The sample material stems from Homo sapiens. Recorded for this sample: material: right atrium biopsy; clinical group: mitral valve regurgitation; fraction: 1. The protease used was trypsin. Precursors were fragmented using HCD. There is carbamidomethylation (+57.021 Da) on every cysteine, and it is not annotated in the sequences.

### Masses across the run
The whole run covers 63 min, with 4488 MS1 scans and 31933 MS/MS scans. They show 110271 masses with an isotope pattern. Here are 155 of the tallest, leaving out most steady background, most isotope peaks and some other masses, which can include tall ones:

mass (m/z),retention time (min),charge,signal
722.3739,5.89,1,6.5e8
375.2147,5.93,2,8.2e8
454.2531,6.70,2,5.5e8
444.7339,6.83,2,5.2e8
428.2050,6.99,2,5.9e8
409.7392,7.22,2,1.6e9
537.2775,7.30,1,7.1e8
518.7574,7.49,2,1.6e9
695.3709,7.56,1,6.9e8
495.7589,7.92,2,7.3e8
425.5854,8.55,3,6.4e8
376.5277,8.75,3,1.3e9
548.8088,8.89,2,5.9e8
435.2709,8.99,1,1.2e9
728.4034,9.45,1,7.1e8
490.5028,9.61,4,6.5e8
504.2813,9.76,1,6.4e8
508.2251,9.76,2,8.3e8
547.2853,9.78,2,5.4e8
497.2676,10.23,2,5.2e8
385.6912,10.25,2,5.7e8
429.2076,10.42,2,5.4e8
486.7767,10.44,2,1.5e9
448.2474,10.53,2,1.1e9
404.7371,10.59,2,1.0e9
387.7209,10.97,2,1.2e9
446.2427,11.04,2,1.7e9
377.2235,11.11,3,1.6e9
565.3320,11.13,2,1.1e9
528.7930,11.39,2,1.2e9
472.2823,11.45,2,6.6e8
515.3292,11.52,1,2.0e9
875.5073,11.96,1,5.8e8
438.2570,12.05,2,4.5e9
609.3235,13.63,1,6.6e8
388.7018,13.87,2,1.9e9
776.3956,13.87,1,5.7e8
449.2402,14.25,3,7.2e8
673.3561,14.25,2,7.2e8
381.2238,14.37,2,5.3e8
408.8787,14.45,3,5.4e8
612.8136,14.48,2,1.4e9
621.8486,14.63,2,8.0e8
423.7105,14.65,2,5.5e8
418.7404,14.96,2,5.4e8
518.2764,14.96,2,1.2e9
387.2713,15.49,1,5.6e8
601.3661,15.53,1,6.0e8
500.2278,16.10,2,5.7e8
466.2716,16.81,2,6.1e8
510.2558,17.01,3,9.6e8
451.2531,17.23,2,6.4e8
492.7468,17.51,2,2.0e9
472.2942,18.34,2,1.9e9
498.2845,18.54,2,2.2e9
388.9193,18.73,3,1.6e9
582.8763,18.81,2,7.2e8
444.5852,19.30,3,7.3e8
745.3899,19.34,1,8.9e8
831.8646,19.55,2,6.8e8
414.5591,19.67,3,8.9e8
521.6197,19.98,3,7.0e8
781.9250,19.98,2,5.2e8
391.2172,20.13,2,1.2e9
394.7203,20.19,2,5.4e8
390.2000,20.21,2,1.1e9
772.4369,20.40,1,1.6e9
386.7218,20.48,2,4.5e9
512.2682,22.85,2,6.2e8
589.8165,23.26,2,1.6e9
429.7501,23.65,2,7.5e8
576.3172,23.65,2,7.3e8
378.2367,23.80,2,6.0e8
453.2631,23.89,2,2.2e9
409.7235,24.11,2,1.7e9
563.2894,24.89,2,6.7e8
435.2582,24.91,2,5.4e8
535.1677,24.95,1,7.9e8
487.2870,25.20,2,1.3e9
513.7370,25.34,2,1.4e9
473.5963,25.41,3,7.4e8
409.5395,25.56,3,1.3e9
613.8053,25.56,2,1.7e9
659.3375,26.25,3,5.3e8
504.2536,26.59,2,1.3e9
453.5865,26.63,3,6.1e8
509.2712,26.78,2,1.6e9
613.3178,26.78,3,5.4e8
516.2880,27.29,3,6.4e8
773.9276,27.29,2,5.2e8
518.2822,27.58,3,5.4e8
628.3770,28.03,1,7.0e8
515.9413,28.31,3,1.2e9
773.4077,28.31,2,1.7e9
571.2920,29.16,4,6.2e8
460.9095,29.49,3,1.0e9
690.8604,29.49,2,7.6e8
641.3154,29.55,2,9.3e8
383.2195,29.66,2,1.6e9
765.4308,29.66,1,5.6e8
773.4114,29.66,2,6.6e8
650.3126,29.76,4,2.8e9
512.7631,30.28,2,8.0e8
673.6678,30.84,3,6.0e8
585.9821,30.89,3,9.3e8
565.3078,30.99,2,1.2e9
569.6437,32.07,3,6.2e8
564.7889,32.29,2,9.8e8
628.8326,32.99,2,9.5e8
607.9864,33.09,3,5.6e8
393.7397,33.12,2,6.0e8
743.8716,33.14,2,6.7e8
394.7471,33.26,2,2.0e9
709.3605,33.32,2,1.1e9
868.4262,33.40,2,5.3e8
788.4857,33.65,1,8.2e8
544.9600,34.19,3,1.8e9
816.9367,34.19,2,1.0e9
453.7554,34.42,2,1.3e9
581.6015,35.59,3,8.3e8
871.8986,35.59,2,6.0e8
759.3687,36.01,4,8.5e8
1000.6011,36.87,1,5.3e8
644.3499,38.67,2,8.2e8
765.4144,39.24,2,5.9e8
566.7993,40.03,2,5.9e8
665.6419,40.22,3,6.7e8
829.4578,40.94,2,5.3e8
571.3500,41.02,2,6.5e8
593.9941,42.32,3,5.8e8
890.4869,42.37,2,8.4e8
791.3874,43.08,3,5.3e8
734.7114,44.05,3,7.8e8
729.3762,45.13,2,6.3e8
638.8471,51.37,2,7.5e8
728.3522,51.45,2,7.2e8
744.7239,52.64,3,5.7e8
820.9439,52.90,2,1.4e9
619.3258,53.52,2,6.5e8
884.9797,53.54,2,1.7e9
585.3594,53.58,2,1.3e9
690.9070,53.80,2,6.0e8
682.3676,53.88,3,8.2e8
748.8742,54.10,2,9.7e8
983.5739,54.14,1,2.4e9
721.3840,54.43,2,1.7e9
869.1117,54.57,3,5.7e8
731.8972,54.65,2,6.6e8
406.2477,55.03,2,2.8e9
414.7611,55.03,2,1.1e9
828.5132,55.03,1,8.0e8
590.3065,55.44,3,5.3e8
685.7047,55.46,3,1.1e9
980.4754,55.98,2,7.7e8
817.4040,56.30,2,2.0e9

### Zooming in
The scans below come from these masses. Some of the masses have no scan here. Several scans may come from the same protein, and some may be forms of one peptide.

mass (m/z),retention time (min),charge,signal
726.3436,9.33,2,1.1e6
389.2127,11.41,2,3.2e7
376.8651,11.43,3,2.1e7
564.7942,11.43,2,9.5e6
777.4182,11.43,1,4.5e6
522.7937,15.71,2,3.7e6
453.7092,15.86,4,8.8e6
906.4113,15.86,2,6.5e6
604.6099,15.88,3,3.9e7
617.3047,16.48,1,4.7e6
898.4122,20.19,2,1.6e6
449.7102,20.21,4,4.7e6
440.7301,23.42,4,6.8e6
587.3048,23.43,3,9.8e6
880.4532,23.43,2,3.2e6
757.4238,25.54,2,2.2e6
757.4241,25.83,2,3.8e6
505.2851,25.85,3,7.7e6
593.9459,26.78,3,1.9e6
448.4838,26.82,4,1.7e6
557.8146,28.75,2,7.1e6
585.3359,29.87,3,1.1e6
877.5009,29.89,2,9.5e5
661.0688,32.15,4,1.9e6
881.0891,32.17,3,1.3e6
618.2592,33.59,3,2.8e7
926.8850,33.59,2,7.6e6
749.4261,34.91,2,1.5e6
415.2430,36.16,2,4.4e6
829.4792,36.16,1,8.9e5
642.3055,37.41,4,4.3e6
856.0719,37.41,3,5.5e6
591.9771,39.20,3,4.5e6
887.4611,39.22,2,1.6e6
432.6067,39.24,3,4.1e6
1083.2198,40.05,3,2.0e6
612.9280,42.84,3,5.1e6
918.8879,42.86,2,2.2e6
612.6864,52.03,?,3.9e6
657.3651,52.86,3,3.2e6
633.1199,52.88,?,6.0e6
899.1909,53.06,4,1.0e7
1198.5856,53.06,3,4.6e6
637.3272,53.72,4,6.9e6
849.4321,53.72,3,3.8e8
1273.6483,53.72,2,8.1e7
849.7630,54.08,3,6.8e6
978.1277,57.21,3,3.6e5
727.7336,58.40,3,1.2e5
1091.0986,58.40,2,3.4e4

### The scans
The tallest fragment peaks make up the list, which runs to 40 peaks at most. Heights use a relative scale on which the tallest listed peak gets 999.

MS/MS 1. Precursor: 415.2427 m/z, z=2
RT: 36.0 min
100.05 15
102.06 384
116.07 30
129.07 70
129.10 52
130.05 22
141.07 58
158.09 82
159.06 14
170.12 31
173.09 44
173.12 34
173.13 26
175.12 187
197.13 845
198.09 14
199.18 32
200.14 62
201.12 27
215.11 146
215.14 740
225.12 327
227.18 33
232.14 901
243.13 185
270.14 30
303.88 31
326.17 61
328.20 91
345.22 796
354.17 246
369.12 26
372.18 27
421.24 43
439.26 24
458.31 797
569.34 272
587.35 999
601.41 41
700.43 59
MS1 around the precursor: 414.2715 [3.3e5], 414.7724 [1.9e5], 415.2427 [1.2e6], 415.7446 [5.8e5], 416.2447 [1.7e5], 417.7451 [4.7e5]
Call: ELELLGR, high
Matched peaks: a1 at 102.06 | y1-NH3 at 158.09 | y1 at 175.12 | int LL-CO at 199.18 | y2-NH3 at 215.11 | a2 at 215.14 | b2-H2O at 225.12 | int LL at 227.18 | y2 at 232.14 | b2 at 243.13 | y3-NH3 at 328.20 | y3 at 345.22 | b3-H2O at 354.17 | b3 at 372.18 | y4 at 458.31 | y5-H2O at 569.34 | y5 at 587.35 | y6 at 700.43

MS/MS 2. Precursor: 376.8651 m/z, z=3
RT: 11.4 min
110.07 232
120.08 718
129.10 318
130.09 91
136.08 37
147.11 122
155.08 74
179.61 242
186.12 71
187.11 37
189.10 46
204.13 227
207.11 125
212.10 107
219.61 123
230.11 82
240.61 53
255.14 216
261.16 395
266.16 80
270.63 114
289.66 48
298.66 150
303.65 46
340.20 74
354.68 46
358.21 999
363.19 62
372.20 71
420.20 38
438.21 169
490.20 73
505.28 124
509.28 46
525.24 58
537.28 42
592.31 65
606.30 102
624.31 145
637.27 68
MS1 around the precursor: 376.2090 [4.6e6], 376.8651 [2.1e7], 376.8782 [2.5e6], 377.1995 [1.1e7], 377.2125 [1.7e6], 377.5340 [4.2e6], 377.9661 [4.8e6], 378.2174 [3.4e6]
Call: HKGDVSFPGGK, high
Matched peaks: Imm-H at 110.07 | Imm-F at 120.08 | y1-H2O at 129.10 | y1-NH3 at 130.09 | y1 at 147.11 | int PG at 155.08 | y4^2 at 179.61 | y2-H2O at 186.12 | y2-NH3 at 187.11 | y2 at 204.13 | int PGG at 212.10 | b4^2 at 219.61 | y3 at 261.16 | b2 at 266.16 | b6-H2O^2 at 303.65 | y4-H2O at 340.20 | y4 at 358.21 | b4-H2O at 420.20 | b4 at 438.21 | y5 at 505.28 | a5 at 509.28 | b5 at 537.28 | y6 at 592.31 | b6-H2O at 606.30 | b6 at 624.31

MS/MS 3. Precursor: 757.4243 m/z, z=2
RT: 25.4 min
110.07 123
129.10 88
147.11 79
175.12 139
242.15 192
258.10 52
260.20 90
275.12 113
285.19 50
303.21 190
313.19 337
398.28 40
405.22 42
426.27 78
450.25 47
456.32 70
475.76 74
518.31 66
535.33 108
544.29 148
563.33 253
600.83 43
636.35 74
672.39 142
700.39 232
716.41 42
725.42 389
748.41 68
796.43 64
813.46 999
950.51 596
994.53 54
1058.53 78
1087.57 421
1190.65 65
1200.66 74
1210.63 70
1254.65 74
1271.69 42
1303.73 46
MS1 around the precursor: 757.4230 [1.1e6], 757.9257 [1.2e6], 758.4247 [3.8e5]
Call: IGGVTERM(ox)PTPVIK, low
Matched peaks: y1-H2O at 129.10 | y1 at 147.11 | y2 at 260.20 | y4 at 456.32 | precursor-CH4SO^2 at 725.42 | precursor-H2O^2 at 748.41 | b8-CH4SO at 796.43 | b10-CH4SO at 994.53 | b10 at 1058.53 | b12-CH4SO at 1190.65 | b12 at 1254.65 | b13-CH4SO at 1303.73

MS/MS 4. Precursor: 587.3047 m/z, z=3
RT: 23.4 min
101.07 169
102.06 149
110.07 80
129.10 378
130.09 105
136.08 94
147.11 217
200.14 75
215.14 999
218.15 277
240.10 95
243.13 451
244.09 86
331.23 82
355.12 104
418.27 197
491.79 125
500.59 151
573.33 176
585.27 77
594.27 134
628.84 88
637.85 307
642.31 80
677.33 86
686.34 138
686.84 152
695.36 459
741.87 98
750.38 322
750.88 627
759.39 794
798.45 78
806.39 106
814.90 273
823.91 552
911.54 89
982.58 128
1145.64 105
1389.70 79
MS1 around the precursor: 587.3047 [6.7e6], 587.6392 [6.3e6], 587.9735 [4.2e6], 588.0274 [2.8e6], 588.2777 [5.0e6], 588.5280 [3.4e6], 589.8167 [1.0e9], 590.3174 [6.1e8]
Call: LEQDEYALRSHSLAK, high
Matched peaks: Imm-Q at 101.07 | Imm-E at 102.06 | Imm-H at 110.07 | y1-H2O at 129.10 | y1-NH3 at 130.09 | Imm-Y at 136.08 | y1 at 147.11 | y2-H2O at 200.14 | a2 at 215.14 | y2 at 218.15 | b2 at 243.13 | int QD at 244.09 | y3 at 331.23 | y4 at 418.27 | y9^2 at 491.79 | y10^2 at 573.33 | y11-H2O^2 at 628.84 | y11^2 at 637.85 | y12^2 at 695.36 | y13-H2O^2 at 750.38 | y13-NH3^2 at 750.88 | y13^2 at 759.39 | y7 at 798.45 | y14-H2O^2 at 814.90 | y14^2 at 823.91 | y8 at 911.54 | y9 at 982.58 | y10 at 1145.64 | y12 at 1389.70

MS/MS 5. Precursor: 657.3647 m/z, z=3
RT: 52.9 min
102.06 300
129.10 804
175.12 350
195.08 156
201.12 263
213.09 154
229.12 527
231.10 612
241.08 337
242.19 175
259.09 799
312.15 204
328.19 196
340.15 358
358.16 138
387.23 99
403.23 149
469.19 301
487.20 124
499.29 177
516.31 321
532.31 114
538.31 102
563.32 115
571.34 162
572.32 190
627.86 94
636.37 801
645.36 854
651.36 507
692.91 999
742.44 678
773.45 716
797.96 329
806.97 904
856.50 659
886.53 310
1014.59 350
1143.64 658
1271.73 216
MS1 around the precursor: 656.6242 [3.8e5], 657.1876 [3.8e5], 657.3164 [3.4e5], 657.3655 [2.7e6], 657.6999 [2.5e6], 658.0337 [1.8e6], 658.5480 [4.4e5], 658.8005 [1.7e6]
Call: EEVEVLKEQIKELVER, high
Matched peaks: a1 at 102.06 | y1 at 175.12 | int EV-CO at 201.12 | int EV at 229.12 | a2 at 231.10 | b2-H2O at 241.08 | int LK at 242.19 | b2 at 259.09 | int VEV at 328.19 | b3-H2O at 340.15 | b3 at 358.16 | y6^2 at 387.23 | y3 at 403.23 | b4-H2O at 469.19 | b4 at 487.20 | y4-NH3 at 499.29 | y4 at 516.31 | y13^3 at 538.31 | y9-H2O^2 at 563.32 | y14^3 at 571.34 | y9^2 at 572.32 | y10-NH3^2 at 627.86 | y10^2 at 636.37 | y5 at 645.36 | precursor-H2O^3 at 651.36 | y11^2 at 692.91 | y12^2 at 742.44 | y6 at 773.45 | y13-H2O^2 at 797.96 | y13^2 at 806.97 | y14^2 at 856.50 | y7 at 886.53 | y8 at 1014.59 | y9 at 1143.64 | y10 at 1271.73

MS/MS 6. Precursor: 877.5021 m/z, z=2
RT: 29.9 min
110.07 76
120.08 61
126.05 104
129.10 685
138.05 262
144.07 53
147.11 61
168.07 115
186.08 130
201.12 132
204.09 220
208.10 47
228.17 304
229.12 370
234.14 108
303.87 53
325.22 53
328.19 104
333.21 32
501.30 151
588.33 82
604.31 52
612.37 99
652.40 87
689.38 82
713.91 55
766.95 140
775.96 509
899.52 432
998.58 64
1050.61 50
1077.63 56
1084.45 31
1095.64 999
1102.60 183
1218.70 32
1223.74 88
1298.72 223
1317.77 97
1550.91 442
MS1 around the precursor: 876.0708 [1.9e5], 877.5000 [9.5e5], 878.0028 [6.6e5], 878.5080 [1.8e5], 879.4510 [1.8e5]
Call: EVVKPVPITSPAVSK plus O-linked sugar of composition HexNAc1 (+203.079 Da), site not determined, fairly high
Matched peaks: y1-H2O at 129.10 | oxonium HexNAc fragment at 138.05 | oxonium HexNAc fragment at 144.07 | y1 at 147.11 | oxonium HexNAc-2H2O at 168.07 | oxonium HexNAc-H2O at 186.08 | a2 at 201.12 | oxonium HexNAc at 204.09 | int VK at 228.17 | b2 at 229.12 | y2 at 234.14 | int VKP at 325.22 | b3 at 328.19 | y3 at 333.21 | y5 at 501.30 | y6 at 588.33 | y12^2 at 612.37 | b6 at 652.40 | y7 at 689.38 | Y0^2 at 775.96 | y9 at 899.52 | y10 at 998.58 | b10 at 1050.61 | y11-H2O at 1077.63 | y11 at 1095.64 | b12 at 1218.70 | y12 at 1223.74 | b13 at 1317.77 | Y0 at 1550.91

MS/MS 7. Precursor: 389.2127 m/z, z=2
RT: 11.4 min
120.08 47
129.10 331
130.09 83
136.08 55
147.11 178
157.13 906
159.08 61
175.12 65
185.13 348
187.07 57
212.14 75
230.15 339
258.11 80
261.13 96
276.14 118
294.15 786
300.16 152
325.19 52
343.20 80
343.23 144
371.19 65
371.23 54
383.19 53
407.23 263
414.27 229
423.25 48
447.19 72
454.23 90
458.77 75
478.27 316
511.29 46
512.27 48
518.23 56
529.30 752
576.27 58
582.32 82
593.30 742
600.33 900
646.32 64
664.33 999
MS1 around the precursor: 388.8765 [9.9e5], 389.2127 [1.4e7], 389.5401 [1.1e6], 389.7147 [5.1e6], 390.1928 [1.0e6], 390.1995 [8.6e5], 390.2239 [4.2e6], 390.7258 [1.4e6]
Call: IAN(deam)AIM(ox)K, high
Matched peaks: y1-H2O at 129.10 | y1-NH3 at 130.09 | y1 at 147.11 | a2 at 157.13 | int AN(deam)-CO at 159.08 | b2 at 185.13 | int AN(deam) at 187.07 | y2-CH4SO at 230.15 | int AN(deam)A at 258.11 | int IM(ox) at 261.13 | y2-H2O at 276.14 | y2 at 294.15 | b3 at 300.16 | a4 at 343.20 | y3-CH4SO at 343.23 | b4 at 371.19 | y3 at 407.23 | y4-CH4SO at 414.27 | int N(deam)AIM(ox) at 447.19 | y4 at 478.27 | y5-CH4SO at 529.30 | y5-NH3 at 576.27 | y5 at 593.30 | y6-CH4SO at 600.33 | y6 at 664.33

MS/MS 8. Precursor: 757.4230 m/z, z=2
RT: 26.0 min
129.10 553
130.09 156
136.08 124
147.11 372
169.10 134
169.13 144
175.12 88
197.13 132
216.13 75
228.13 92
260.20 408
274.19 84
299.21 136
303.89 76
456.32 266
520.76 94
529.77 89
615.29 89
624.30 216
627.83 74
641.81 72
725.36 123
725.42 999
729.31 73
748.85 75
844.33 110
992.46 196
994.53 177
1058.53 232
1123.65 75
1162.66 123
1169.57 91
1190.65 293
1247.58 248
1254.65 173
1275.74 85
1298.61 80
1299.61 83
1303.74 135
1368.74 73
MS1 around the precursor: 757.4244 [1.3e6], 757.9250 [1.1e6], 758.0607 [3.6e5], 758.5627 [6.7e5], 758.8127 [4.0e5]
Call: IGGVTERM(ox)PTPVIK, fairly high
Matched peaks: y1-H2O at 129.10 | y1-NH3 at 130.09 | y1 at 147.11 | b3 at 228.13 | y2 at 260.20 | y4 at 456.32 | b10-H2O^2 at 520.76 | b10^2 at 529.77 | b12^2 at 627.83 | precursor-CH4SO^2 at 725.42 | b10-CH4SO at 994.53 | b10 at 1058.53 | y10-CH4SO at 1123.65 | b12-CH4SO at 1190.65 | b12 at 1254.65 | b13-CH4SO at 1303.74

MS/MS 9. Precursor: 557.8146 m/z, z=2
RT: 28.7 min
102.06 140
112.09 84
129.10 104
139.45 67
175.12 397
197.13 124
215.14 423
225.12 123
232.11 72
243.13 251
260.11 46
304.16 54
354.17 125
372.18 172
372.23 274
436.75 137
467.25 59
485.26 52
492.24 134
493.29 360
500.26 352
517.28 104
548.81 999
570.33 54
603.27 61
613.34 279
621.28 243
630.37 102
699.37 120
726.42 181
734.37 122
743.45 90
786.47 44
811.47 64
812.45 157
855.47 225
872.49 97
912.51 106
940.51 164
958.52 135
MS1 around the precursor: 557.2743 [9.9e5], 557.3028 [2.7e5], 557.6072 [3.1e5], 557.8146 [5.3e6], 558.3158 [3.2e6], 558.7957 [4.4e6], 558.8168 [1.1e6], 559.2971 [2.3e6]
Against scan 1, this peptide measures about 285.14 Da heavier. Recurring here: scan 1's b2, b3 and y1. Moved by the same mass: that scan's y2 to 517.28 (y4 here), y3 to 630.37 (y5 here), y4 to 743.45 (y6 here), y5 to 872.49 (y7 here).
Call: ELELLGRER, high
Matched peaks: a1 at 102.06 | Imm-R-NH3 at 112.09 | y1 at 175.12 | a2 at 215.14 | b2-H2O at 225.12 | b2 at 243.13 | y2 at 304.16 | b3-H2O at 354.17 | b3 at 372.18 | y6^2 at 372.23 | y7^2 at 436.75 | b4-H2O at 467.25 | b4 at 485.26 | y8^2 at 493.29 | y4-NH3 at 500.26 | y4 at 517.28 | precursor-H2O^2 at 548.81 | y5-NH3 at 613.34 | y5 at 630.37 | y6-NH3 at 726.42 | y6 at 743.45 | b7 at 811.47 | y7-NH3 at 855.47 | y7 at 872.49 | a8 at 912.51 | b8 at 940.51

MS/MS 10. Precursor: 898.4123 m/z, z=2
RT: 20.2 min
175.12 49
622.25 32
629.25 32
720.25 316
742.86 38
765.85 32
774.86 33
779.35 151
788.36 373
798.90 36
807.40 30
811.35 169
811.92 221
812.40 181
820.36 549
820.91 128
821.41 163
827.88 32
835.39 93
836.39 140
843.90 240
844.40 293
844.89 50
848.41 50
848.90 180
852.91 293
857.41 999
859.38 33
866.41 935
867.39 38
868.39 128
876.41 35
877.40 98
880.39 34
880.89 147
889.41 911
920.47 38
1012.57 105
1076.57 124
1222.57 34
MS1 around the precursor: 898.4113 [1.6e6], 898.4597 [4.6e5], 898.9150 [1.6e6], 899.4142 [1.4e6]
Call: RCCQDGVTRLPM(ox)MR, low; or RCCQDGVTRLPMM(ox)R, low
Matched peaks (first sequence): y1 at 175.12 | b5 at 720.25 | y13-CH4SO^2 at 788.36 | b13^2 at 811.35 | y13^2 at 820.36 | precursor-CH4SO^2 at 866.41 | precursor-H2O^2 at 889.41 | y9-CH4SO at 1012.57 | y9 at 1076.57

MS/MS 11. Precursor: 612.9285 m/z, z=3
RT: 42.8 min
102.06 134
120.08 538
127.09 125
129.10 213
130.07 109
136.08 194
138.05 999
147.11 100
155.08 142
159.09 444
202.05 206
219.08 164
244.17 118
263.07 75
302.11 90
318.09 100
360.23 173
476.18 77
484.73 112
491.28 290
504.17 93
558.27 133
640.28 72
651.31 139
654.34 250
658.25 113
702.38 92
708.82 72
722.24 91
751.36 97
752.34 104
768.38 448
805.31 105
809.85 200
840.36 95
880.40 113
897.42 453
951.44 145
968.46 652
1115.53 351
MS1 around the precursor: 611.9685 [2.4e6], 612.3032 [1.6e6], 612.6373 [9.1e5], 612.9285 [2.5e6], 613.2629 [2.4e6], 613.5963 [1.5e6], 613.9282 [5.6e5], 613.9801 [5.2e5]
Call: AM(ox)DSDWFAENYMGRK, high
Matched peaks: Imm-E at 102.06 | Imm-F at 120.08 | y1-H2O at 129.10 | Imm-Y at 136.08 | y1 at 147.11 | b2-CH4SO at 155.08 | Imm-W at 159.09 | b2 at 219.08 | int M(ox)D at 263.07 | int DW at 302.11 | int DSD at 318.09 | y3 at 360.23 | y8^2 at 484.73 | y4 at 491.28 | int DSDW at 504.17 | y9^2 at 558.27 | y10^2 at 651.31 | y5 at 654.34 | b6-CH4SO at 658.25 | y11^2 at 708.82 | b6 at 722.24 | y6-NH3 at 751.36 | y12^2 at 752.34 | y6 at 768.38 | b7-CH4SO at 805.31 | y13^2 at 809.85 | y7-NH3 at 880.40 | y7 at 897.42 | y8-NH3 at 951.44 | y8 at 968.46 | y9 at 1115.53

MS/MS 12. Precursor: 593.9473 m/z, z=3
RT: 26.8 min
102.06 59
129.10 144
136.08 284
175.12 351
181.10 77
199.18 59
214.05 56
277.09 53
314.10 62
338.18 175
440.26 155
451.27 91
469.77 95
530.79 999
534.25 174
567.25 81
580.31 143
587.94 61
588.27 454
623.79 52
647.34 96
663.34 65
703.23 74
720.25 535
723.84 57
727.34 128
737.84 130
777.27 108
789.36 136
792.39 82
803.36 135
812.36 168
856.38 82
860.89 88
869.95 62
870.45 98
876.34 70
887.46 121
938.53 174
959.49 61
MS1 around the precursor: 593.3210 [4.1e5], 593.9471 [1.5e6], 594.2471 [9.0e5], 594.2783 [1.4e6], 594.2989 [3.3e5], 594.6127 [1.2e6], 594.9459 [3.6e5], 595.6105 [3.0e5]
Call: RCCQDGVTRLPMMR, high
Matched peaks: y1 at 175.12 | y9^2 at 530.79 | y4 at 534.25 | b9^2 at 567.25 | precursor-H2O^3 at 587.94 | precursor-NH3^3 at 588.27 | b10^2 at 623.79 | y5 at 647.34 | b5-NH3 at 703.23 | b5 at 720.25 | y12-NH3^2 at 723.84 | b12^2 at 737.84 | b6 at 777.27 | b13^2 at 803.36 | y13^2 at 812.36 | b7 at 876.34 | y7-NH3 at 887.46

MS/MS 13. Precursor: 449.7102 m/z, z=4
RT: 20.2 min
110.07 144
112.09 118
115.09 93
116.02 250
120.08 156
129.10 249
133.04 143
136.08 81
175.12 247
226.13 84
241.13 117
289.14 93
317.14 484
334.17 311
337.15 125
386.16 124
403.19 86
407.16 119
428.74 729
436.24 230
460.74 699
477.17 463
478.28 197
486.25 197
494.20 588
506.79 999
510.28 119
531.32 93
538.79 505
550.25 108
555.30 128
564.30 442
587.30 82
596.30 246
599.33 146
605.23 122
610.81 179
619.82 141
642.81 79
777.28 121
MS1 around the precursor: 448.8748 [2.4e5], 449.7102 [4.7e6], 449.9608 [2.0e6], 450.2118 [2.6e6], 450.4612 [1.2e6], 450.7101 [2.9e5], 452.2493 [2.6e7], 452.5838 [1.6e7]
Compared with scan 12, this peptide measures about 15.99 Da heavier. Shared peaks include scan 12's b6 and y1. Shifted by that mass, divided by the ion's charge: scan 12's y4 to 550.25, y9^2 to 538.79.
Call: RCCQDGVTRLPM(ox)MR, low; or RCCQDGVTRLPMM(ox)R, low
Matched peaks (first sequence): Imm-R-NH3 at 112.09 | Imm-C(cam) at 133.04 | y1 at 175.12 | a2 at 289.14 | b2 at 317.14 | y7-CH4SO^2 at 428.74 | y7^2 at 460.74 | b3 at 477.17 | y8-CH4SO^2 at 478.28 | y4-CH4SO at 486.25 | y9-CH4SO^2 at 506.79 | y8^2 at 510.28 | y9^2 at 538.79 | y4 at 550.25 | y10-CH4SO^2 at 564.30 | y10-H2O^2 at 587.30 | y10^2 at 596.30 | y5-CH4SO at 599.33 | b4 at 605.23 | b6 at 777.28

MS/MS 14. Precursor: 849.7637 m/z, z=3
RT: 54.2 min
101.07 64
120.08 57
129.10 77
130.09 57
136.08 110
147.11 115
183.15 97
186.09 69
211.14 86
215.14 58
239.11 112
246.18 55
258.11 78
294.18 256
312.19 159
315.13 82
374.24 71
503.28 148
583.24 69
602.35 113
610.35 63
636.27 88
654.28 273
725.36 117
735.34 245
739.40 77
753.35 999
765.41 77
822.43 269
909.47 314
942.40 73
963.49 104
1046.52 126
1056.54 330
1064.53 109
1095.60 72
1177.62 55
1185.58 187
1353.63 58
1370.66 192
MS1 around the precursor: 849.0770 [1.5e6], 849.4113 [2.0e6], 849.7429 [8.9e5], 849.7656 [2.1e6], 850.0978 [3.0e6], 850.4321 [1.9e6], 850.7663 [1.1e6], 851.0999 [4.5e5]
Call: THTQDAVPLTLGQEFSGYVQ(deam)QVK, fairly high; or THTQDAVPLTLGQEFSGYVQQ(deam)VK, very low
Matched peaks (first sequence): Imm-Q at 101.07 | Imm-F at 120.08 | y1-H2O at 129.10 | y1-NH3 at 130.09 | Imm-Y at 136.08 | y1 at 147.11 | int PL-CO at 183.15 | int GQ at 186.09 | int PL at 211.14 | int LT at 215.14 | b2 at 239.11 | y2 at 246.18 | int QE at 258.11 | int PLT-H2O at 294.18 | int PLT at 312.19 | int QDA at 315.13 | y3 at 374.24 | y4 at 503.28 | b5 at 583.24 | y5 at 602.35 | int PLTLGQ at 610.35 | b6-H2O at 636.27 | b6 at 654.28 | a7 at 725.36 | b7-H2O at 735.34 | b7 at 753.35 | y6 at 765.41 | y7 at 822.43 | y8 at 909.47 | b9 at 963.49 | b10-H2O at 1046.52 | y9 at 1056.54 | b10 at 1064.53 | b11 at 1177.62 | y10 at 1185.58 | y12-NH3 at 1353.63 | y12 at 1370.66

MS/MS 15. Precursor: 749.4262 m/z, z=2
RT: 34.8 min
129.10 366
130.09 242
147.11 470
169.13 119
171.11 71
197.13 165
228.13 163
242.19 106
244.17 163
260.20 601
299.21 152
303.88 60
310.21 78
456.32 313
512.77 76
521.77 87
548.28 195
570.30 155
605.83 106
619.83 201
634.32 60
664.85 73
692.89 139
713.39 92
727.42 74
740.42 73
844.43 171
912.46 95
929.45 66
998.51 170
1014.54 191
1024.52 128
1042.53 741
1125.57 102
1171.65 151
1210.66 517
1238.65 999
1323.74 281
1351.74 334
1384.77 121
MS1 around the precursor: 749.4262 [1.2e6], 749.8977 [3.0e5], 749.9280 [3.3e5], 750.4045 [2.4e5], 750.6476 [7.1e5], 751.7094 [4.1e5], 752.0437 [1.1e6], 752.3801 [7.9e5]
Compared with scan 8, the neutral mass is about 15.99 Da lighter. Recurring here: scan 8's b3, y1, y2 and y4. Shifted by that mass, divided by the ion's charge: scan 8's b10 to 1042.53, b10^2 to 521.77, b12 to 1238.65, b12^2 to 619.83.
Call: IGGVTERMPTPVIK, high
Matched peaks: y1-H2O at 129.10 | y1-NH3 at 130.09 | y1 at 147.11 | int PV-CO at 169.13 | b2 at 171.11 | int PV at 197.13 | b3 at 228.13 | y2-H2O at 242.19 | y2 at 260.20 | int PVI at 310.21 | y4 at 456.32 | b10-H2O^2 at 512.77 | b10^2 at 521.77 | b11^2 at 570.30 | b12^2 at 619.83 | y13^2 at 692.89 | b7 at 713.39 | precursor-H2O^2 at 740.42 | b8 at 844.43 | a10 at 1014.54 | b10-H2O at 1024.52 | b10 at 1042.53 | y10 at 1171.65 | a12 at 1210.66 | b12 at 1238.65 | a13 at 1323.74 | b13 at 1351.74 | y13 at 1384.77

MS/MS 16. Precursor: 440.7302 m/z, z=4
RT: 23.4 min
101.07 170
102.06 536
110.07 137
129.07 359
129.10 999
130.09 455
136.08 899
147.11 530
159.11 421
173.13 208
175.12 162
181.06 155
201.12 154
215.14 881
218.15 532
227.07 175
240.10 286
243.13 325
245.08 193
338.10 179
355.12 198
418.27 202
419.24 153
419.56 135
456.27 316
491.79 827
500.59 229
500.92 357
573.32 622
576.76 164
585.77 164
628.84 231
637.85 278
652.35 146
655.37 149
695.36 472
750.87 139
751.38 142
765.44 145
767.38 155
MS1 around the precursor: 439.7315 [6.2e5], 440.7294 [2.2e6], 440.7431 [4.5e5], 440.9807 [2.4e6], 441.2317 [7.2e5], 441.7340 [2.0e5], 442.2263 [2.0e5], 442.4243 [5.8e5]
Same neutral mass as scan 4, at another charge and at about the same time. Shared peaks include that scan's b2, y1, y2, y4, y9^2, y10^2, y11^2 and y12^2.
Call: LEQDEYALRSHSLAK, high
Matched peaks: Imm-Q at 101.07 | Imm-E at 102.06 | Imm-H at 110.07 | y1-H2O at 129.10 | y1-NH3 at 130.09 | Imm-Y at 136.08 | y1 at 147.11 | y2-NH3 at 201.12 | a2 at 215.14 | y2 at 218.15 | int DE-H2O at 227.07 | b2 at 243.13 | int DE at 245.08 | y4 at 418.27 | y8^2 at 456.27 | y9^2 at 491.79 | y10^2 at 573.32 | y11-H2O^2 at 628.84 | y11^2 at 637.85 | y12^2 at 695.36 | y13-NH3^2 at 750.87 | y13-NH3^2 isotope at 751.38

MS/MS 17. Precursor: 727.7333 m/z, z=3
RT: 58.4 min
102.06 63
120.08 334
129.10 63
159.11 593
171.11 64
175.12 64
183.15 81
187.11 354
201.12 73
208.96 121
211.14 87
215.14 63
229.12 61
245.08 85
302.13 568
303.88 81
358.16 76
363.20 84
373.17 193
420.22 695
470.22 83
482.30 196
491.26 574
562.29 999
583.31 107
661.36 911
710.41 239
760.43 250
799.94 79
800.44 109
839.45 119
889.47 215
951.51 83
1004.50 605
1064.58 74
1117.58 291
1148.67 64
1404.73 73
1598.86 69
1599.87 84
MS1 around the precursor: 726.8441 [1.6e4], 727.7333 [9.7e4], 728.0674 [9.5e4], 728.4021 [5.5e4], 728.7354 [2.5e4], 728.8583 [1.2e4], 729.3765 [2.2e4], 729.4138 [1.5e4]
Call: SVDAPLPGTLLLDEVVAAGSTR, high
Matched peaks: Imm-E at 102.06 | a2 at 159.11 | int VA at 171.11 | y1 at 175.12 | int PL-CO at 183.15 | b2 at 187.11 | int LD-CO at 201.12 | int PL at 211.14 | int TL at 215.14 | int LD at 229.12 | int DE at 245.08 | b3 at 302.13 | int LDE at 358.16 | y3 at 363.20 | b4 at 373.17 | y4 at 420.22 | b5 at 470.22 | int PGTLL at 482.30 | y5 at 491.26 | y6 at 562.29 | b6 at 583.31 | y7 at 661.36 | y8 at 760.43 | y16^2 at 799.94 | y16^2 isotope at 800.44 | y9 at 889.47 | b10 at 951.51 | y10 at 1004.50 | y11 at 1117.58 | y16 at 1598.86 | y16 isotope at 1599.87

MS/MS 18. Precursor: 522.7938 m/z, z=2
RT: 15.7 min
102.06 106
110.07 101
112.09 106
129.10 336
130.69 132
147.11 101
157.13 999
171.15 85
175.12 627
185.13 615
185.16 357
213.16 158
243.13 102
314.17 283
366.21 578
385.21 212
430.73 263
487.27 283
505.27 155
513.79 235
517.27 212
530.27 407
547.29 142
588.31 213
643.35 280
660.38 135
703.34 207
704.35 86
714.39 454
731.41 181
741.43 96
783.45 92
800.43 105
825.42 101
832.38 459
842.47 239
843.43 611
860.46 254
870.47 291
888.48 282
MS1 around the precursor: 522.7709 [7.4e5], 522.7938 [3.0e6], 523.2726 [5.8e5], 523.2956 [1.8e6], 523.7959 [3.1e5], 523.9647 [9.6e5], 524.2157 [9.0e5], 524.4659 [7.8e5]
Call: ALEAISRER, high
Matched peaks: Imm-E at 102.06 | Imm-R-NH3 at 112.09 | a2 at 157.13 | y1 at 175.12 | b2 at 185.13 | int LE at 243.13 | b3 at 314.17 | y6^2 at 366.21 | b4 at 385.21 | y7^2 at 430.73 | y8^2 at 487.27 | precursor-H2O^2 at 513.79 | y4-NH3 at 530.27 | y4 at 547.29 | y5-NH3 at 643.35 | y5 at 660.38 | y6-NH3 at 714.39 | y6 at 731.41 | b7 at 741.43 | a8 at 842.47 | y7-NH3 at 843.43 | y7 at 860.46 | b8 at 870.47

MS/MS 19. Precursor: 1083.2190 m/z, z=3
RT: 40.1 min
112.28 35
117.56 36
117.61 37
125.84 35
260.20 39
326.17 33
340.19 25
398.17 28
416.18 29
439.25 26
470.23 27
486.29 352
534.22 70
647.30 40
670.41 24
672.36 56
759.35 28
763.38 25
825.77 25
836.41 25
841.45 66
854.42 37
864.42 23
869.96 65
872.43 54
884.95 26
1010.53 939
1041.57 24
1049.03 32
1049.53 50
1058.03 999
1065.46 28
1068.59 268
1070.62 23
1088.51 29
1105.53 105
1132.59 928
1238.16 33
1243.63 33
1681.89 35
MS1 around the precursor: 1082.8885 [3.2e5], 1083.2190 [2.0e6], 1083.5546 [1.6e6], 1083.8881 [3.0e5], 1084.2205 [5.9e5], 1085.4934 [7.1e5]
Call: unidentified

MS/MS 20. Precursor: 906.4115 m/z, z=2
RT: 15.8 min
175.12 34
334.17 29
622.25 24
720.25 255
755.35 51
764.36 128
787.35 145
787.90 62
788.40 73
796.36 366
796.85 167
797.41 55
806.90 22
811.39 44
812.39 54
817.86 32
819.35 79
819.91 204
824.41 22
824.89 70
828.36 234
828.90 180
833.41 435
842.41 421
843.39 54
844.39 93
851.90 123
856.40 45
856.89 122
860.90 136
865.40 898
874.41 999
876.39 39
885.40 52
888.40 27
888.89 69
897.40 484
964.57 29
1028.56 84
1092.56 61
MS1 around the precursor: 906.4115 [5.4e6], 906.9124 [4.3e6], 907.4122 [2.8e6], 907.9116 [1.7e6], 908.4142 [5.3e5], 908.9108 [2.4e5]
Against scan 12, this peptide measures about 31.99 Da heavier. The peaks in common include that scan's b5 and y1. Shifted by that mass, divided by the ion's charge: scan 12's b13^2 to 819.35, y13^2 to 828.36.
Call: RCCQDGVTRLPM(ox)M(ox)R, low
Matched peaks: y1 at 175.12 | b5 at 720.25 | y13-CH4SO^2 at 796.36 | b13^2 at 819.35 | y13^2 at 828.36 | precursor-CH4SO^2 at 874.41 | precursor-H2O^2 at 897.40 | y9-CH4SO at 1028.56 | y9 at 1092.56

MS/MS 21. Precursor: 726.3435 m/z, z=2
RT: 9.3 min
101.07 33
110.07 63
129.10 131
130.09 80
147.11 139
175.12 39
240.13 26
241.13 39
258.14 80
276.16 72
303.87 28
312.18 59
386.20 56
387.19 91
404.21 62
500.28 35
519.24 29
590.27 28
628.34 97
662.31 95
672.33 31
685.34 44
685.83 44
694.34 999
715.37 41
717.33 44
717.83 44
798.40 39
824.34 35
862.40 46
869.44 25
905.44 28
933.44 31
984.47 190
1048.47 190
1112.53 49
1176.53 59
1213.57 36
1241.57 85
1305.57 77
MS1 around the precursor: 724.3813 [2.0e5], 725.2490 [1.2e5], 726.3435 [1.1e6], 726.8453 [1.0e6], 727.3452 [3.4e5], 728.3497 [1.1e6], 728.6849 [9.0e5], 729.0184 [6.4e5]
Call: TRELQSM(ox)ADQEK, high
Matched peaks: Imm-Q at 101.07 | y1-H2O at 129.10 | y1-NH3 at 130.09 | y1 at 147.11 | b2-NH3 at 241.13 | y2-H2O at 258.14 | y2 at 276.16 | y3-H2O at 386.20 | y3-NH3 at 387.19 | y3 at 404.21 | b4 at 500.28 | y4 at 519.24 | y5 at 590.27 | b5 at 628.34 | precursor-CH4SO^2 at 694.34 | b6 at 715.37 | precursor-H2O^2 at 717.33 | precursor-NH3^2 at 717.83 | b7-CH4SO at 798.40 | y7 at 824.34 | b7 at 862.40 | b8-CH4SO at 869.44 | a8 at 905.44 | b8 at 933.44 | b9-CH4SO at 984.47 | b9 at 1048.47 | b10-CH4SO at 1112.53 | b10 at 1176.53 | b11-CH4SO at 1241.57 | b11 at 1305.57

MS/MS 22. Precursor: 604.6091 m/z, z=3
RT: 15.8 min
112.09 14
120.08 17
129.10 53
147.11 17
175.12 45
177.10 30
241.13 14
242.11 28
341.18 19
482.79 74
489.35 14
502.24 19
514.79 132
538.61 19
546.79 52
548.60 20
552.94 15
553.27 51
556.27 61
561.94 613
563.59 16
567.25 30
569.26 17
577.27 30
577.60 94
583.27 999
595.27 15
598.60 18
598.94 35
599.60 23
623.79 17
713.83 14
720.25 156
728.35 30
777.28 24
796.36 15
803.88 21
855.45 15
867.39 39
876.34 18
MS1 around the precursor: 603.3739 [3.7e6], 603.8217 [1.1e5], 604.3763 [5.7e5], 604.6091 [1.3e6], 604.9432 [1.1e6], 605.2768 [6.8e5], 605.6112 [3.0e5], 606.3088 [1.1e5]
Compared with scan 12, this peptide measures about 31.99 Da heavier. Shared peaks include scan 12's b5, b6, b7, b9^2, b10^2 and y1. Shifted by that mass, divided by the ion's charge: scan 12's y9^2 to 546.79.
Call: RCCQDGVTRLPM(ox)M(ox)R, fairly high
Matched peaks: Imm-R-NH3 at 112.09 | y1 at 175.12 | y4-CH4SO at 502.24 | y9-CH4SO^2 at 514.79 | y9^2 at 546.79 | b9^2 at 567.25 | precursor-CH4SO^3 at 583.27 | precursor-H2O^3 at 598.60 | precursor-NH3^3 at 598.94 | b10^2 at 623.79 | b5 at 720.25 | b6 at 777.28 | b7 at 876.34

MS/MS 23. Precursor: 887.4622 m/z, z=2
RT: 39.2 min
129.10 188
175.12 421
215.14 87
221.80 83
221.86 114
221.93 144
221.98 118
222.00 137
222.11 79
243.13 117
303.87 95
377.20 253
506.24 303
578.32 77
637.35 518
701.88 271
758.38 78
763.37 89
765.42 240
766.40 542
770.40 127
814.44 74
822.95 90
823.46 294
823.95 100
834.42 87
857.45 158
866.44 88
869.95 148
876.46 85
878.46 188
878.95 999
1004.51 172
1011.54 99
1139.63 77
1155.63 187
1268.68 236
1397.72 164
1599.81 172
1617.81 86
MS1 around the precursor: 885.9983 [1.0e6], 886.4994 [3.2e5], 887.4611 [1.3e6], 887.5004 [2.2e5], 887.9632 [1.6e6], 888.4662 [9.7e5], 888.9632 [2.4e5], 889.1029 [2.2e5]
Call: LEEELRQLKEEMAR, high
Matched peaks: y1 at 175.12 | a2 at 215.14 | b2 at 243.13 | y3 at 377.20 | y4 at 506.24 | y10^2 at 637.35 | y11^2 at 701.88 | y6 at 763.37 | y12^2 at 766.40 | b6 at 770.40 | y7 at 876.46 | precursor-H2O^2 at 878.46 | precursor-NH3^2 at 878.95 | y8 at 1004.51 | b8 at 1011.54 | b9 at 1139.63 | b10 at 1268.68 | b11 at 1397.72 | b13 at 1599.81

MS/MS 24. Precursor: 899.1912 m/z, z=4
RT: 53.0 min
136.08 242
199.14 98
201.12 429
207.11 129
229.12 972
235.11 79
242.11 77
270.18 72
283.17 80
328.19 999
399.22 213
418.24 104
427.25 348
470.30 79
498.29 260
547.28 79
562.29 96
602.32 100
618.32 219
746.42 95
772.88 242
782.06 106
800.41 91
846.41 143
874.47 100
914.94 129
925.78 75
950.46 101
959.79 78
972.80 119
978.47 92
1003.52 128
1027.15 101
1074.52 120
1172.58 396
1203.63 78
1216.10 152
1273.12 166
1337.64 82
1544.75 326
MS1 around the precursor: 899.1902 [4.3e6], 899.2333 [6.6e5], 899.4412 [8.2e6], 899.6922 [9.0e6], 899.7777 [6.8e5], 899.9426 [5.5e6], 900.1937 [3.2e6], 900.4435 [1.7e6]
Call: DLVVAYGTTENSPVTFAHFPEDTVEQKAESVGR, high
Matched peaks: Imm-Y at 136.08 | int VV at 199.14 | a2 at 201.12 | int AY-CO at 207.11 | b2 at 229.12 | int AY at 235.11 | int VVA at 270.18 | b3 at 328.19 | y4 at 418.24 | b4 at 427.25 | a5 at 470.30 | b5 at 498.29 | y5 at 547.28 | y11^2 at 602.32 | y6 at 618.32 | y7 at 746.42 | y14^2 at 772.88 | y21^3 at 782.06 | y15^2 at 846.41 | y8 at 874.47 | y16^2 at 914.94 | y25^3 at 925.78 | y17^2 at 950.46 | y27^3 at 978.47 | y9 at 1003.52 | y19^2 at 1074.52 | y21^2 at 1172.58 | y11 at 1203.63 | y22^2 at 1216.10 | y23^2 at 1273.12 | y24^2 at 1337.64 | y14 at 1544.75

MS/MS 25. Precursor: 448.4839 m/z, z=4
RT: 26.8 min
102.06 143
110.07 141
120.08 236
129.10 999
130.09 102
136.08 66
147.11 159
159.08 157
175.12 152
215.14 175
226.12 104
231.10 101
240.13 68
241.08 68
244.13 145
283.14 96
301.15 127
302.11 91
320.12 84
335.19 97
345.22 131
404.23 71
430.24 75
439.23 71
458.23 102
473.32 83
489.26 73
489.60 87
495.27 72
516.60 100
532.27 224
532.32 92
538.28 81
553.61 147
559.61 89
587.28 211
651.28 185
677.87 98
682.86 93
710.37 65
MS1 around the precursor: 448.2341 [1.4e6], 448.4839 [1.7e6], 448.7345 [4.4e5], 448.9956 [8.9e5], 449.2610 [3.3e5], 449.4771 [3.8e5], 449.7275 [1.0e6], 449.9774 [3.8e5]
Call: LEEELRQLKEEM(ox)AR selected as M+1, low; or TLPWNAGYAEIINAEK selected as M+1, very low
Matched peaks (first sequence): Imm-E at 102.06 | y1 at 175.12 | a2 at 215.14 | y4-CH4SO at 458.23 | y12^3 at 516.60 | y13^3 at 559.61 | y5-CH4SO at 587.28 | y5 at 651.28

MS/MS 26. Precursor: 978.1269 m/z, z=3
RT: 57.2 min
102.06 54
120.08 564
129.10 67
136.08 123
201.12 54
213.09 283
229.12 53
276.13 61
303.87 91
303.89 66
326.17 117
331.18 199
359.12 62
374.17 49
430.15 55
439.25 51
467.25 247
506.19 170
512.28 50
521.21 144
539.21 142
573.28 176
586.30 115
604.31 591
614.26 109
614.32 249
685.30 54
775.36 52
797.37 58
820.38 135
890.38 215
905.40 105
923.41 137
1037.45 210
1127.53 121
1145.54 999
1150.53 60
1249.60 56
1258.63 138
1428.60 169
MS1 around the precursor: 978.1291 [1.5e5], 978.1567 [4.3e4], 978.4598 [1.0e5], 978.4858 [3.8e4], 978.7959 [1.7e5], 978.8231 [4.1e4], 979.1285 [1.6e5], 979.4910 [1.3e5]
Call: EVYM(ox)PSSIFQDDFVIPDISEPGTW(ox)K, very low; or EVYM(ox)PSSIFQDDFVIPDISEP(ox)GTWK, very low
Matched peaks (first sequence): a1 at 102.06 | Imm-F at 120.08 | y1-H2O at 129.10 | Imm-Y at 136.08 | a2 at 201.12 | int PD at 213.09 | b2 at 229.12 | int FQ at 276.13 | int IPD at 326.17 | y2-H2O at 331.18 | int QDD at 359.12 | b3-H2O at 374.17 | int IPDI at 439.25 | int FQDD at 506.19 | b4-H2O at 521.21 | b4 at 539.21 | y10^2 at 573.28 | y5-H2O at 586.30 | y5 at 604.31 | y7 at 820.38 | b8-H2O at 905.40 | b8 at 923.41 | y10-H2O at 1127.53 | y10 at 1145.54 | y11 at 1258.63 | b12 at 1428.60

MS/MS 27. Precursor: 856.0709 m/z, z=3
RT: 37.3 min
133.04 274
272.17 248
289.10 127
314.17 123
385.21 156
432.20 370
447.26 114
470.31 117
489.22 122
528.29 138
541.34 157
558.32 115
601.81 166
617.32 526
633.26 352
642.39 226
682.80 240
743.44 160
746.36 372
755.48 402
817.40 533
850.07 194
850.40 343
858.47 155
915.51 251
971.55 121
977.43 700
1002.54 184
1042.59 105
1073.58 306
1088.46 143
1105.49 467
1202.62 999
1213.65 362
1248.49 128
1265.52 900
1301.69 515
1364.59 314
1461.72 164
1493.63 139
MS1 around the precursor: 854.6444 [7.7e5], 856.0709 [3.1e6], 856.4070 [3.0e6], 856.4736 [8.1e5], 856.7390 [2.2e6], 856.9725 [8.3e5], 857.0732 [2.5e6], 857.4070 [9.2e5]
Call: SRLLATLCSAEVCQCAEGKCPR, high
Matched peaks: Imm-C(cam) at 133.04 | y2 at 272.17 | int CQ at 289.10 | y3 at 432.20 | b4 at 470.31 | y8^2 at 489.22 | b10-H2O^2 at 528.29 | b5 at 541.34 | b11^2 at 601.81 | y5 at 617.32 | y10^2 at 633.26 | b6 at 642.39 | y11^2 at 682.80 | y6 at 746.36 | b7 at 755.48 | y7 at 817.40 | precursor-H2O^3 at 850.07 | precursor-NH3^3 at 850.40 | b8 at 915.51 | y8 at 977.43 | b9 at 1002.54 | b10 at 1073.58 | y9-NH3 at 1088.46 | y9 at 1105.49 | b11 at 1202.62 | y10-NH3 at 1248.49 | y10 at 1265.52 | b12 at 1301.69 | y11 at 1364.59 | b13 at 1461.72 | y12 at 1493.63

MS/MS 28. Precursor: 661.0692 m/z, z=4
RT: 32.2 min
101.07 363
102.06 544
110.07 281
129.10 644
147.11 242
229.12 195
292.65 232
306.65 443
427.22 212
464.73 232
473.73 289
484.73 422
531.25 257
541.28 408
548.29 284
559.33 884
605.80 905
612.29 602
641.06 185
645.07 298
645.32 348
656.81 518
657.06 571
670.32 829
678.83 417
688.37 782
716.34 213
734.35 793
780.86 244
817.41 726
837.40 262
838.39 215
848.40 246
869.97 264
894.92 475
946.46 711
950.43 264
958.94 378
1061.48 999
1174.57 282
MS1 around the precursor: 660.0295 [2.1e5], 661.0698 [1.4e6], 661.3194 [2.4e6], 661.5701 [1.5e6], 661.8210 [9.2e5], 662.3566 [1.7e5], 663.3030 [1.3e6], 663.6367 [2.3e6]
Call: KM(ox)QAHIQDLEEQLDEEEGARQK, high
Matched peaks: Imm-Q at 101.07 | Imm-E at 102.06 | Imm-H at 110.07 | y1-H2O at 129.10 | y1 at 147.11 | int DL at 229.12 | b5^2 at 306.65 | b7^2 at 427.22 | y8-H2O^2 at 464.73 | y8^2 at 473.73 | b8^2 at 484.73 | y9^2 at 531.25 | b9^2 at 541.28 | b5-CH4SO at 548.29 | y5 at 559.33 | b10^2 at 605.80 | b5 at 612.29 | precursor-CH4SO^4 at 645.07 | precursor-CH4SO^4 isotope at 645.32 | precursor-NH3^4 at 656.81 | precursor-NH3^4 isotope at 657.06 | b11^2 at 670.32 | y6 at 688.37 | y12^2 at 716.34 | b12^2 at 734.35 | y13^2 at 780.86 | y7 at 817.41 | y14^2 at 837.40 | y21^3 at 838.39 | b14^2 at 848.40 | y15^2 at 894.92 | y8 at 946.46 | y16^2 at 958.94 | y9 at 1061.48 | y10 at 1174.57

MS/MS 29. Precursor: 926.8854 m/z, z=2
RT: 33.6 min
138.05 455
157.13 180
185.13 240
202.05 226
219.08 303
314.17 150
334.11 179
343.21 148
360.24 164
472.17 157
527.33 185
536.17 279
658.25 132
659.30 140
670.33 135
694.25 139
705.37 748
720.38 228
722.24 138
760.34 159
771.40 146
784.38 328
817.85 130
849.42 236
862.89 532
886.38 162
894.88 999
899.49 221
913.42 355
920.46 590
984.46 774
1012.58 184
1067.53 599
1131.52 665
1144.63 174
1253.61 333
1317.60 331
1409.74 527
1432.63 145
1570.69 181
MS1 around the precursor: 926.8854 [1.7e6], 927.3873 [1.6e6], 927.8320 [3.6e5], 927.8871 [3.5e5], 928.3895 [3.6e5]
Against scan 11, the neutral mass is about 15.99 Da heavier. Shared peaks include that scan's b2, b6 and y3. Shifted by that mass: scan 11's y5 to 670.33, y6 to 784.38, y7 to 913.42, y8 to 984.46, y9 to 1131.52.
Call: AM(ox)DSDWFAENYM(ox)GRK, high
Matched peaks: b2 at 219.08 | b3 at 334.11 | y3-NH3 at 343.21 | y3 at 360.24 | b5-CH4SO at 472.17 | b5 at 536.17 | b6-CH4SO at 658.25 | y10^2 at 659.30 | y5 at 670.33 | a6 at 694.25 | y6-CH4SO at 720.38 | b6 at 722.24 | y12^2 at 760.34 | y6 at 784.38 | y13^2 at 817.85 | y7-CH4SO at 849.42 | precursor-CH4SO^2 at 894.88 | y7 at 913.42 | y8-CH4SO at 920.46 | y8 at 984.46 | y9-CH4SO at 1067.53 | y9 at 1131.52 | y10-CH4SO at 1253.61 | y10 at 1317.60 | y11 at 1432.63 | y13-CH4SO at 1570.69

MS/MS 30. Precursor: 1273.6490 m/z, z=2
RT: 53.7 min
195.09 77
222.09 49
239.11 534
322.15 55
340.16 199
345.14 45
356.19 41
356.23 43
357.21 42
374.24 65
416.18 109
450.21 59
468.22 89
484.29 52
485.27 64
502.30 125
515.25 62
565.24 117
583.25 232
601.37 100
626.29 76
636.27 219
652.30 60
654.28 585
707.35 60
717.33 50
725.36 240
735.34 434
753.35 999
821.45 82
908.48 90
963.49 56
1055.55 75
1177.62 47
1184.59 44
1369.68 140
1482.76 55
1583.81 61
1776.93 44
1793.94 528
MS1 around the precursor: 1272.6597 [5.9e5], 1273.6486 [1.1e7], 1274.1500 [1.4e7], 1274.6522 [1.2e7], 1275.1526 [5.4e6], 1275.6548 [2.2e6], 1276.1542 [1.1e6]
Compared with scan 14, this peptide measures about 0.99 Da lighter. Shared peaks include that scan's b2, b5, b6, b7, b9, b11 and y3. Moved by the same mass: that scan's y4 to 502.30, y5 to 601.37, y7 to 821.45, y8 to 908.48, y9 to 1055.55.
Call: THTQDAVPLTLGQEFSGYVQQVK, high
Matched peaks: b2 at 239.11 | b3-H2O at 322.15 | b3 at 340.16 | int TQD at 345.14 | int VQQ at 356.19 | y3-H2O at 356.23 | y3-NH3 at 357.21 | y3 at 374.24 | int TQDA at 416.18 | b4-H2O at 450.21 | b4 at 468.22 | y4-H2O at 484.29 | y4-NH3 at 485.27 | y4 at 502.30 | b5-H2O at 565.24 | b5 at 583.25 | y5 at 601.37 | a6 at 626.29 | b6-H2O at 636.27 | b6 at 654.28 | a7 at 725.36 | b7-H2O at 735.34 | b7 at 753.35 | y7 at 821.45 | y8 at 908.48 | b9 at 963.49 | y9 at 1055.55 | b11 at 1177.62 | y10 at 1184.59 | y12 at 1369.68 | y13 at 1482.76 | y14 at 1583.81 | y16-NH3 at 1776.93 | y16 at 1793.94

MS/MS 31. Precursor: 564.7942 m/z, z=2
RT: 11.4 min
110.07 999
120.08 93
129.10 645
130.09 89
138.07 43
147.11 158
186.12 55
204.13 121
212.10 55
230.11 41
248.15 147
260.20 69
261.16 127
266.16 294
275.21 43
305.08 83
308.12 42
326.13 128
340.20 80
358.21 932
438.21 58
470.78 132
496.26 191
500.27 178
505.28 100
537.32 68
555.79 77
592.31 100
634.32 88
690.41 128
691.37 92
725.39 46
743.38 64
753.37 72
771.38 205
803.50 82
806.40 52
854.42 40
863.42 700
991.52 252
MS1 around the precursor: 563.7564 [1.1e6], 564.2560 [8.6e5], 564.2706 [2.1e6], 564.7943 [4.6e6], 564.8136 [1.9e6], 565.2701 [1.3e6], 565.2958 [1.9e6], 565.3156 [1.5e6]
Same neutral mass as scan 2, at another charge and at about the same time. Recurring here: scan 2's b2, b4, y1, y2, y3, y4, y5 and y6.
Call: HKGDVSFPGGK, high
Matched peaks: Imm-H at 110.07 | Imm-F at 120.08 | y1-H2O at 129.10 | y1-NH3 at 130.09 | y1 at 147.11 | y2-H2O at 186.12 | y2 at 204.13 | int PGG at 212.10 | b2-H2O at 248.15 | y3 at 261.16 | b2 at 266.16 | y4-H2O at 340.20 | y4 at 358.21 | b4 at 438.21 | y10^2 at 496.26 | y5 at 505.28 | precursor-H2O^2 at 555.79 | y6 at 592.31 | y7 at 691.37 | a7 at 743.38 | b7-H2O at 753.37 | b7 at 771.38 | y8 at 806.40 | y9 at 863.42 | y10 at 991.52

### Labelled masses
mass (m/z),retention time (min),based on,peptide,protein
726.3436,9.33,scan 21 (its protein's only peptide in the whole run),TRELQSM(ox)ADQEK,PYCR2 (rests on one peptide)
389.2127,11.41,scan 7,IAN(deam)AIM(ox)K,FH
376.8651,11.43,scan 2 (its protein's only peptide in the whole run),HKGDVSFPGGK,NUDT8 (rests on one peptide)
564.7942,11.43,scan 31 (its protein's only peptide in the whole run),HKGDVSFPGGK,NUDT8 (rests on one peptide)
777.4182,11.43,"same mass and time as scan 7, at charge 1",IAN(deam)AIM(ox)K,FH
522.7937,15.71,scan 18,ALEAISRER,ACSF2
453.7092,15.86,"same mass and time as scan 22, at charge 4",RCCQDGVTRLPM(ox)M(ox)R,C4B (or a close relative)
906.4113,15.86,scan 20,RCCQDGVTRLPM(ox)M(ox)R (uncertain),"C4B (or a close relative), if the peptide is right"
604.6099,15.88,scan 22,RCCQDGVTRLPM(ox)M(ox)R,C4B (or a close relative)
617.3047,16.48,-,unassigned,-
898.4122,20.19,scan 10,RCCQDGVTRLPM(ox)MR (site uncertain),C4B (or a close relative)
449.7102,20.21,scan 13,RCCQDGVTRLPM(ox)MR (site uncertain),C4B (or a close relative)
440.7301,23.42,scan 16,LEQDEYALRSHSLAK,HADHB
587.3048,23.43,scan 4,LEQDEYALRSHSLAK,HADHB
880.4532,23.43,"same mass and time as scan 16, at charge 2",LEQDEYALRSHSLAK,HADHB
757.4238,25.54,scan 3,IGGVTERM(ox)PTPVIK (uncertain),"FH, if the peptide is right"
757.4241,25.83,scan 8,IGGVTERM(ox)PTPVIK,FH
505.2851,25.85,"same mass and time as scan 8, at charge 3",IGGVTERM(ox)PTPVIK,FH
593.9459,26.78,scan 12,RCCQDGVTRLPMMR,C4B (or a close relative)
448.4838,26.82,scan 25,LEEELRQLKEEM(ox)AR selected as M+1 (uncertain),"PRPH, if the peptide is right"
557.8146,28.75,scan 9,ELELLGRER,PRPH
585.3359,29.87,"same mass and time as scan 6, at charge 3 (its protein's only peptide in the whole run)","EVVKPVPITSPAVSK and O-linked sugar of composition HexNAc1 (+203.079 Da), position not fixed by the fragments",PDLIM5 (rests on one peptide)
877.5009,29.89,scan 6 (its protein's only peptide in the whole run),EVVKPVPITSPAVSK with O-linked sugar of composition HexNAc1 (+203.079 Da); the site is not settled,PDLIM5 (rests on one peptide)
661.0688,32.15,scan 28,KM(ox)QAHIQDLEEQLDEEEGARQK,MYH10
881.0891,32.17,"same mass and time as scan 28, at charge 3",KM(ox)QAHIQDLEEQLDEEEGARQK,MYH10
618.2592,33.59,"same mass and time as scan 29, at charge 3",AM(ox)DSDWFAENYM(ox)GRK,HADHB
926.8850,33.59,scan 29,AM(ox)DSDWFAENYM(ox)GRK,HADHB
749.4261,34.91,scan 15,IGGVTERMPTPVIK,FH
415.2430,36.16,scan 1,ELELLGR,PRPH
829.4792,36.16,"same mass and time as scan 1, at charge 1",ELELLGR,PRPH
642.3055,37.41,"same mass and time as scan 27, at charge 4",SRLLATLCSAEVCQCAEGKCPR,C4B (or a close relative)
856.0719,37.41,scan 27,SRLLATLCSAEVCQCAEGKCPR,C4B (or a close relative)
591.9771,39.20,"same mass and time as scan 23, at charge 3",LEEELRQLKEEMAR,PRPH
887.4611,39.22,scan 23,LEEELRQLKEEMAR,PRPH
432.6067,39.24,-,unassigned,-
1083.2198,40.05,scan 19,unassigned,-
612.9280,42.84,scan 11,AM(ox)DSDWFAENYMGRK,HADHB
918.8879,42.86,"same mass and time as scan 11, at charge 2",AM(ox)DSDWFAENYMGRK,HADHB
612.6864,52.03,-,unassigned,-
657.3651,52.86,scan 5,EEVEVLKEQIKELVER,TSC22D2
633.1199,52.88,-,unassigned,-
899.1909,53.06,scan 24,DLVVAYGTTENSPVTFAHFPEDTVEQKAESVGR,ACSF2
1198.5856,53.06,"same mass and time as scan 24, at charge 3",DLVVAYGTTENSPVTFAHFPEDTVEQKAESVGR,ACSF2
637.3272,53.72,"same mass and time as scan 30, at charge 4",THTQDAVPLTLGQEFSGYVQQVK,FH
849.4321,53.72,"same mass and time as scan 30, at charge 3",THTQDAVPLTLGQEFSGYVQQVK,FH
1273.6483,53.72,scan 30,THTQDAVPLTLGQEFSGYVQQVK,FH
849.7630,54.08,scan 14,THTQDAVPLTLGQEFSGYVQ(deam)QVK (site uncertain),FH
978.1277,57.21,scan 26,EVYM(ox)PSSIFQDDFVIPDISEPGTW(ox)K (only a guess),"C4B (or a close relative), if the peptide is right"
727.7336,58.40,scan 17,SVDAPLPGTLLLDEVVAAGSTR,ACSF2
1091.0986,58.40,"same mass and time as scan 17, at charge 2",SVDAPLPGTLLLDEVVAAGSTR,ACSF2

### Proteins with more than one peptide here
- Scans 1, 9 and 23: 3 peptides of Peripherin (PRPH, P41219). These scans cover residues 154-162 and 361-374 of its 470 residues. Scan 25 may belong here too.
- Scans 4, 11, 16 and 29: 2 peptides of Trifunctional enzyme subunit beta, mitochondrial (HADHB, P55084). These scans cover residues 239-253 and 392-406 of its 474 residues.
- Scans 7, 8, 14, 15 and 30: 3 peptides of Fumarate hydratase, mitochondrial (FH, P07954). These scans cover residues 81-94, 116-122 and 234-256 of its 510 residues. Scan 3 may belong here too.
- Scans 10, 12, 13, 22 and 27: 2 peptides of Complement C4-B (C4B, P0C0L5). These scans cover residues 701-714 and 1576-1597 of its 1744 residues. Each could also come from a close relative. Scans 20 and 26 may belong here too.
- Scans 17, 18 and 24: 3 peptides of Medium-chain acyl-CoA ligase ACSF2, mitochondrial (ACSF2, Q96CM8). These scans cover residues 218-239, 341-349 and 403-435 of its 615 residues.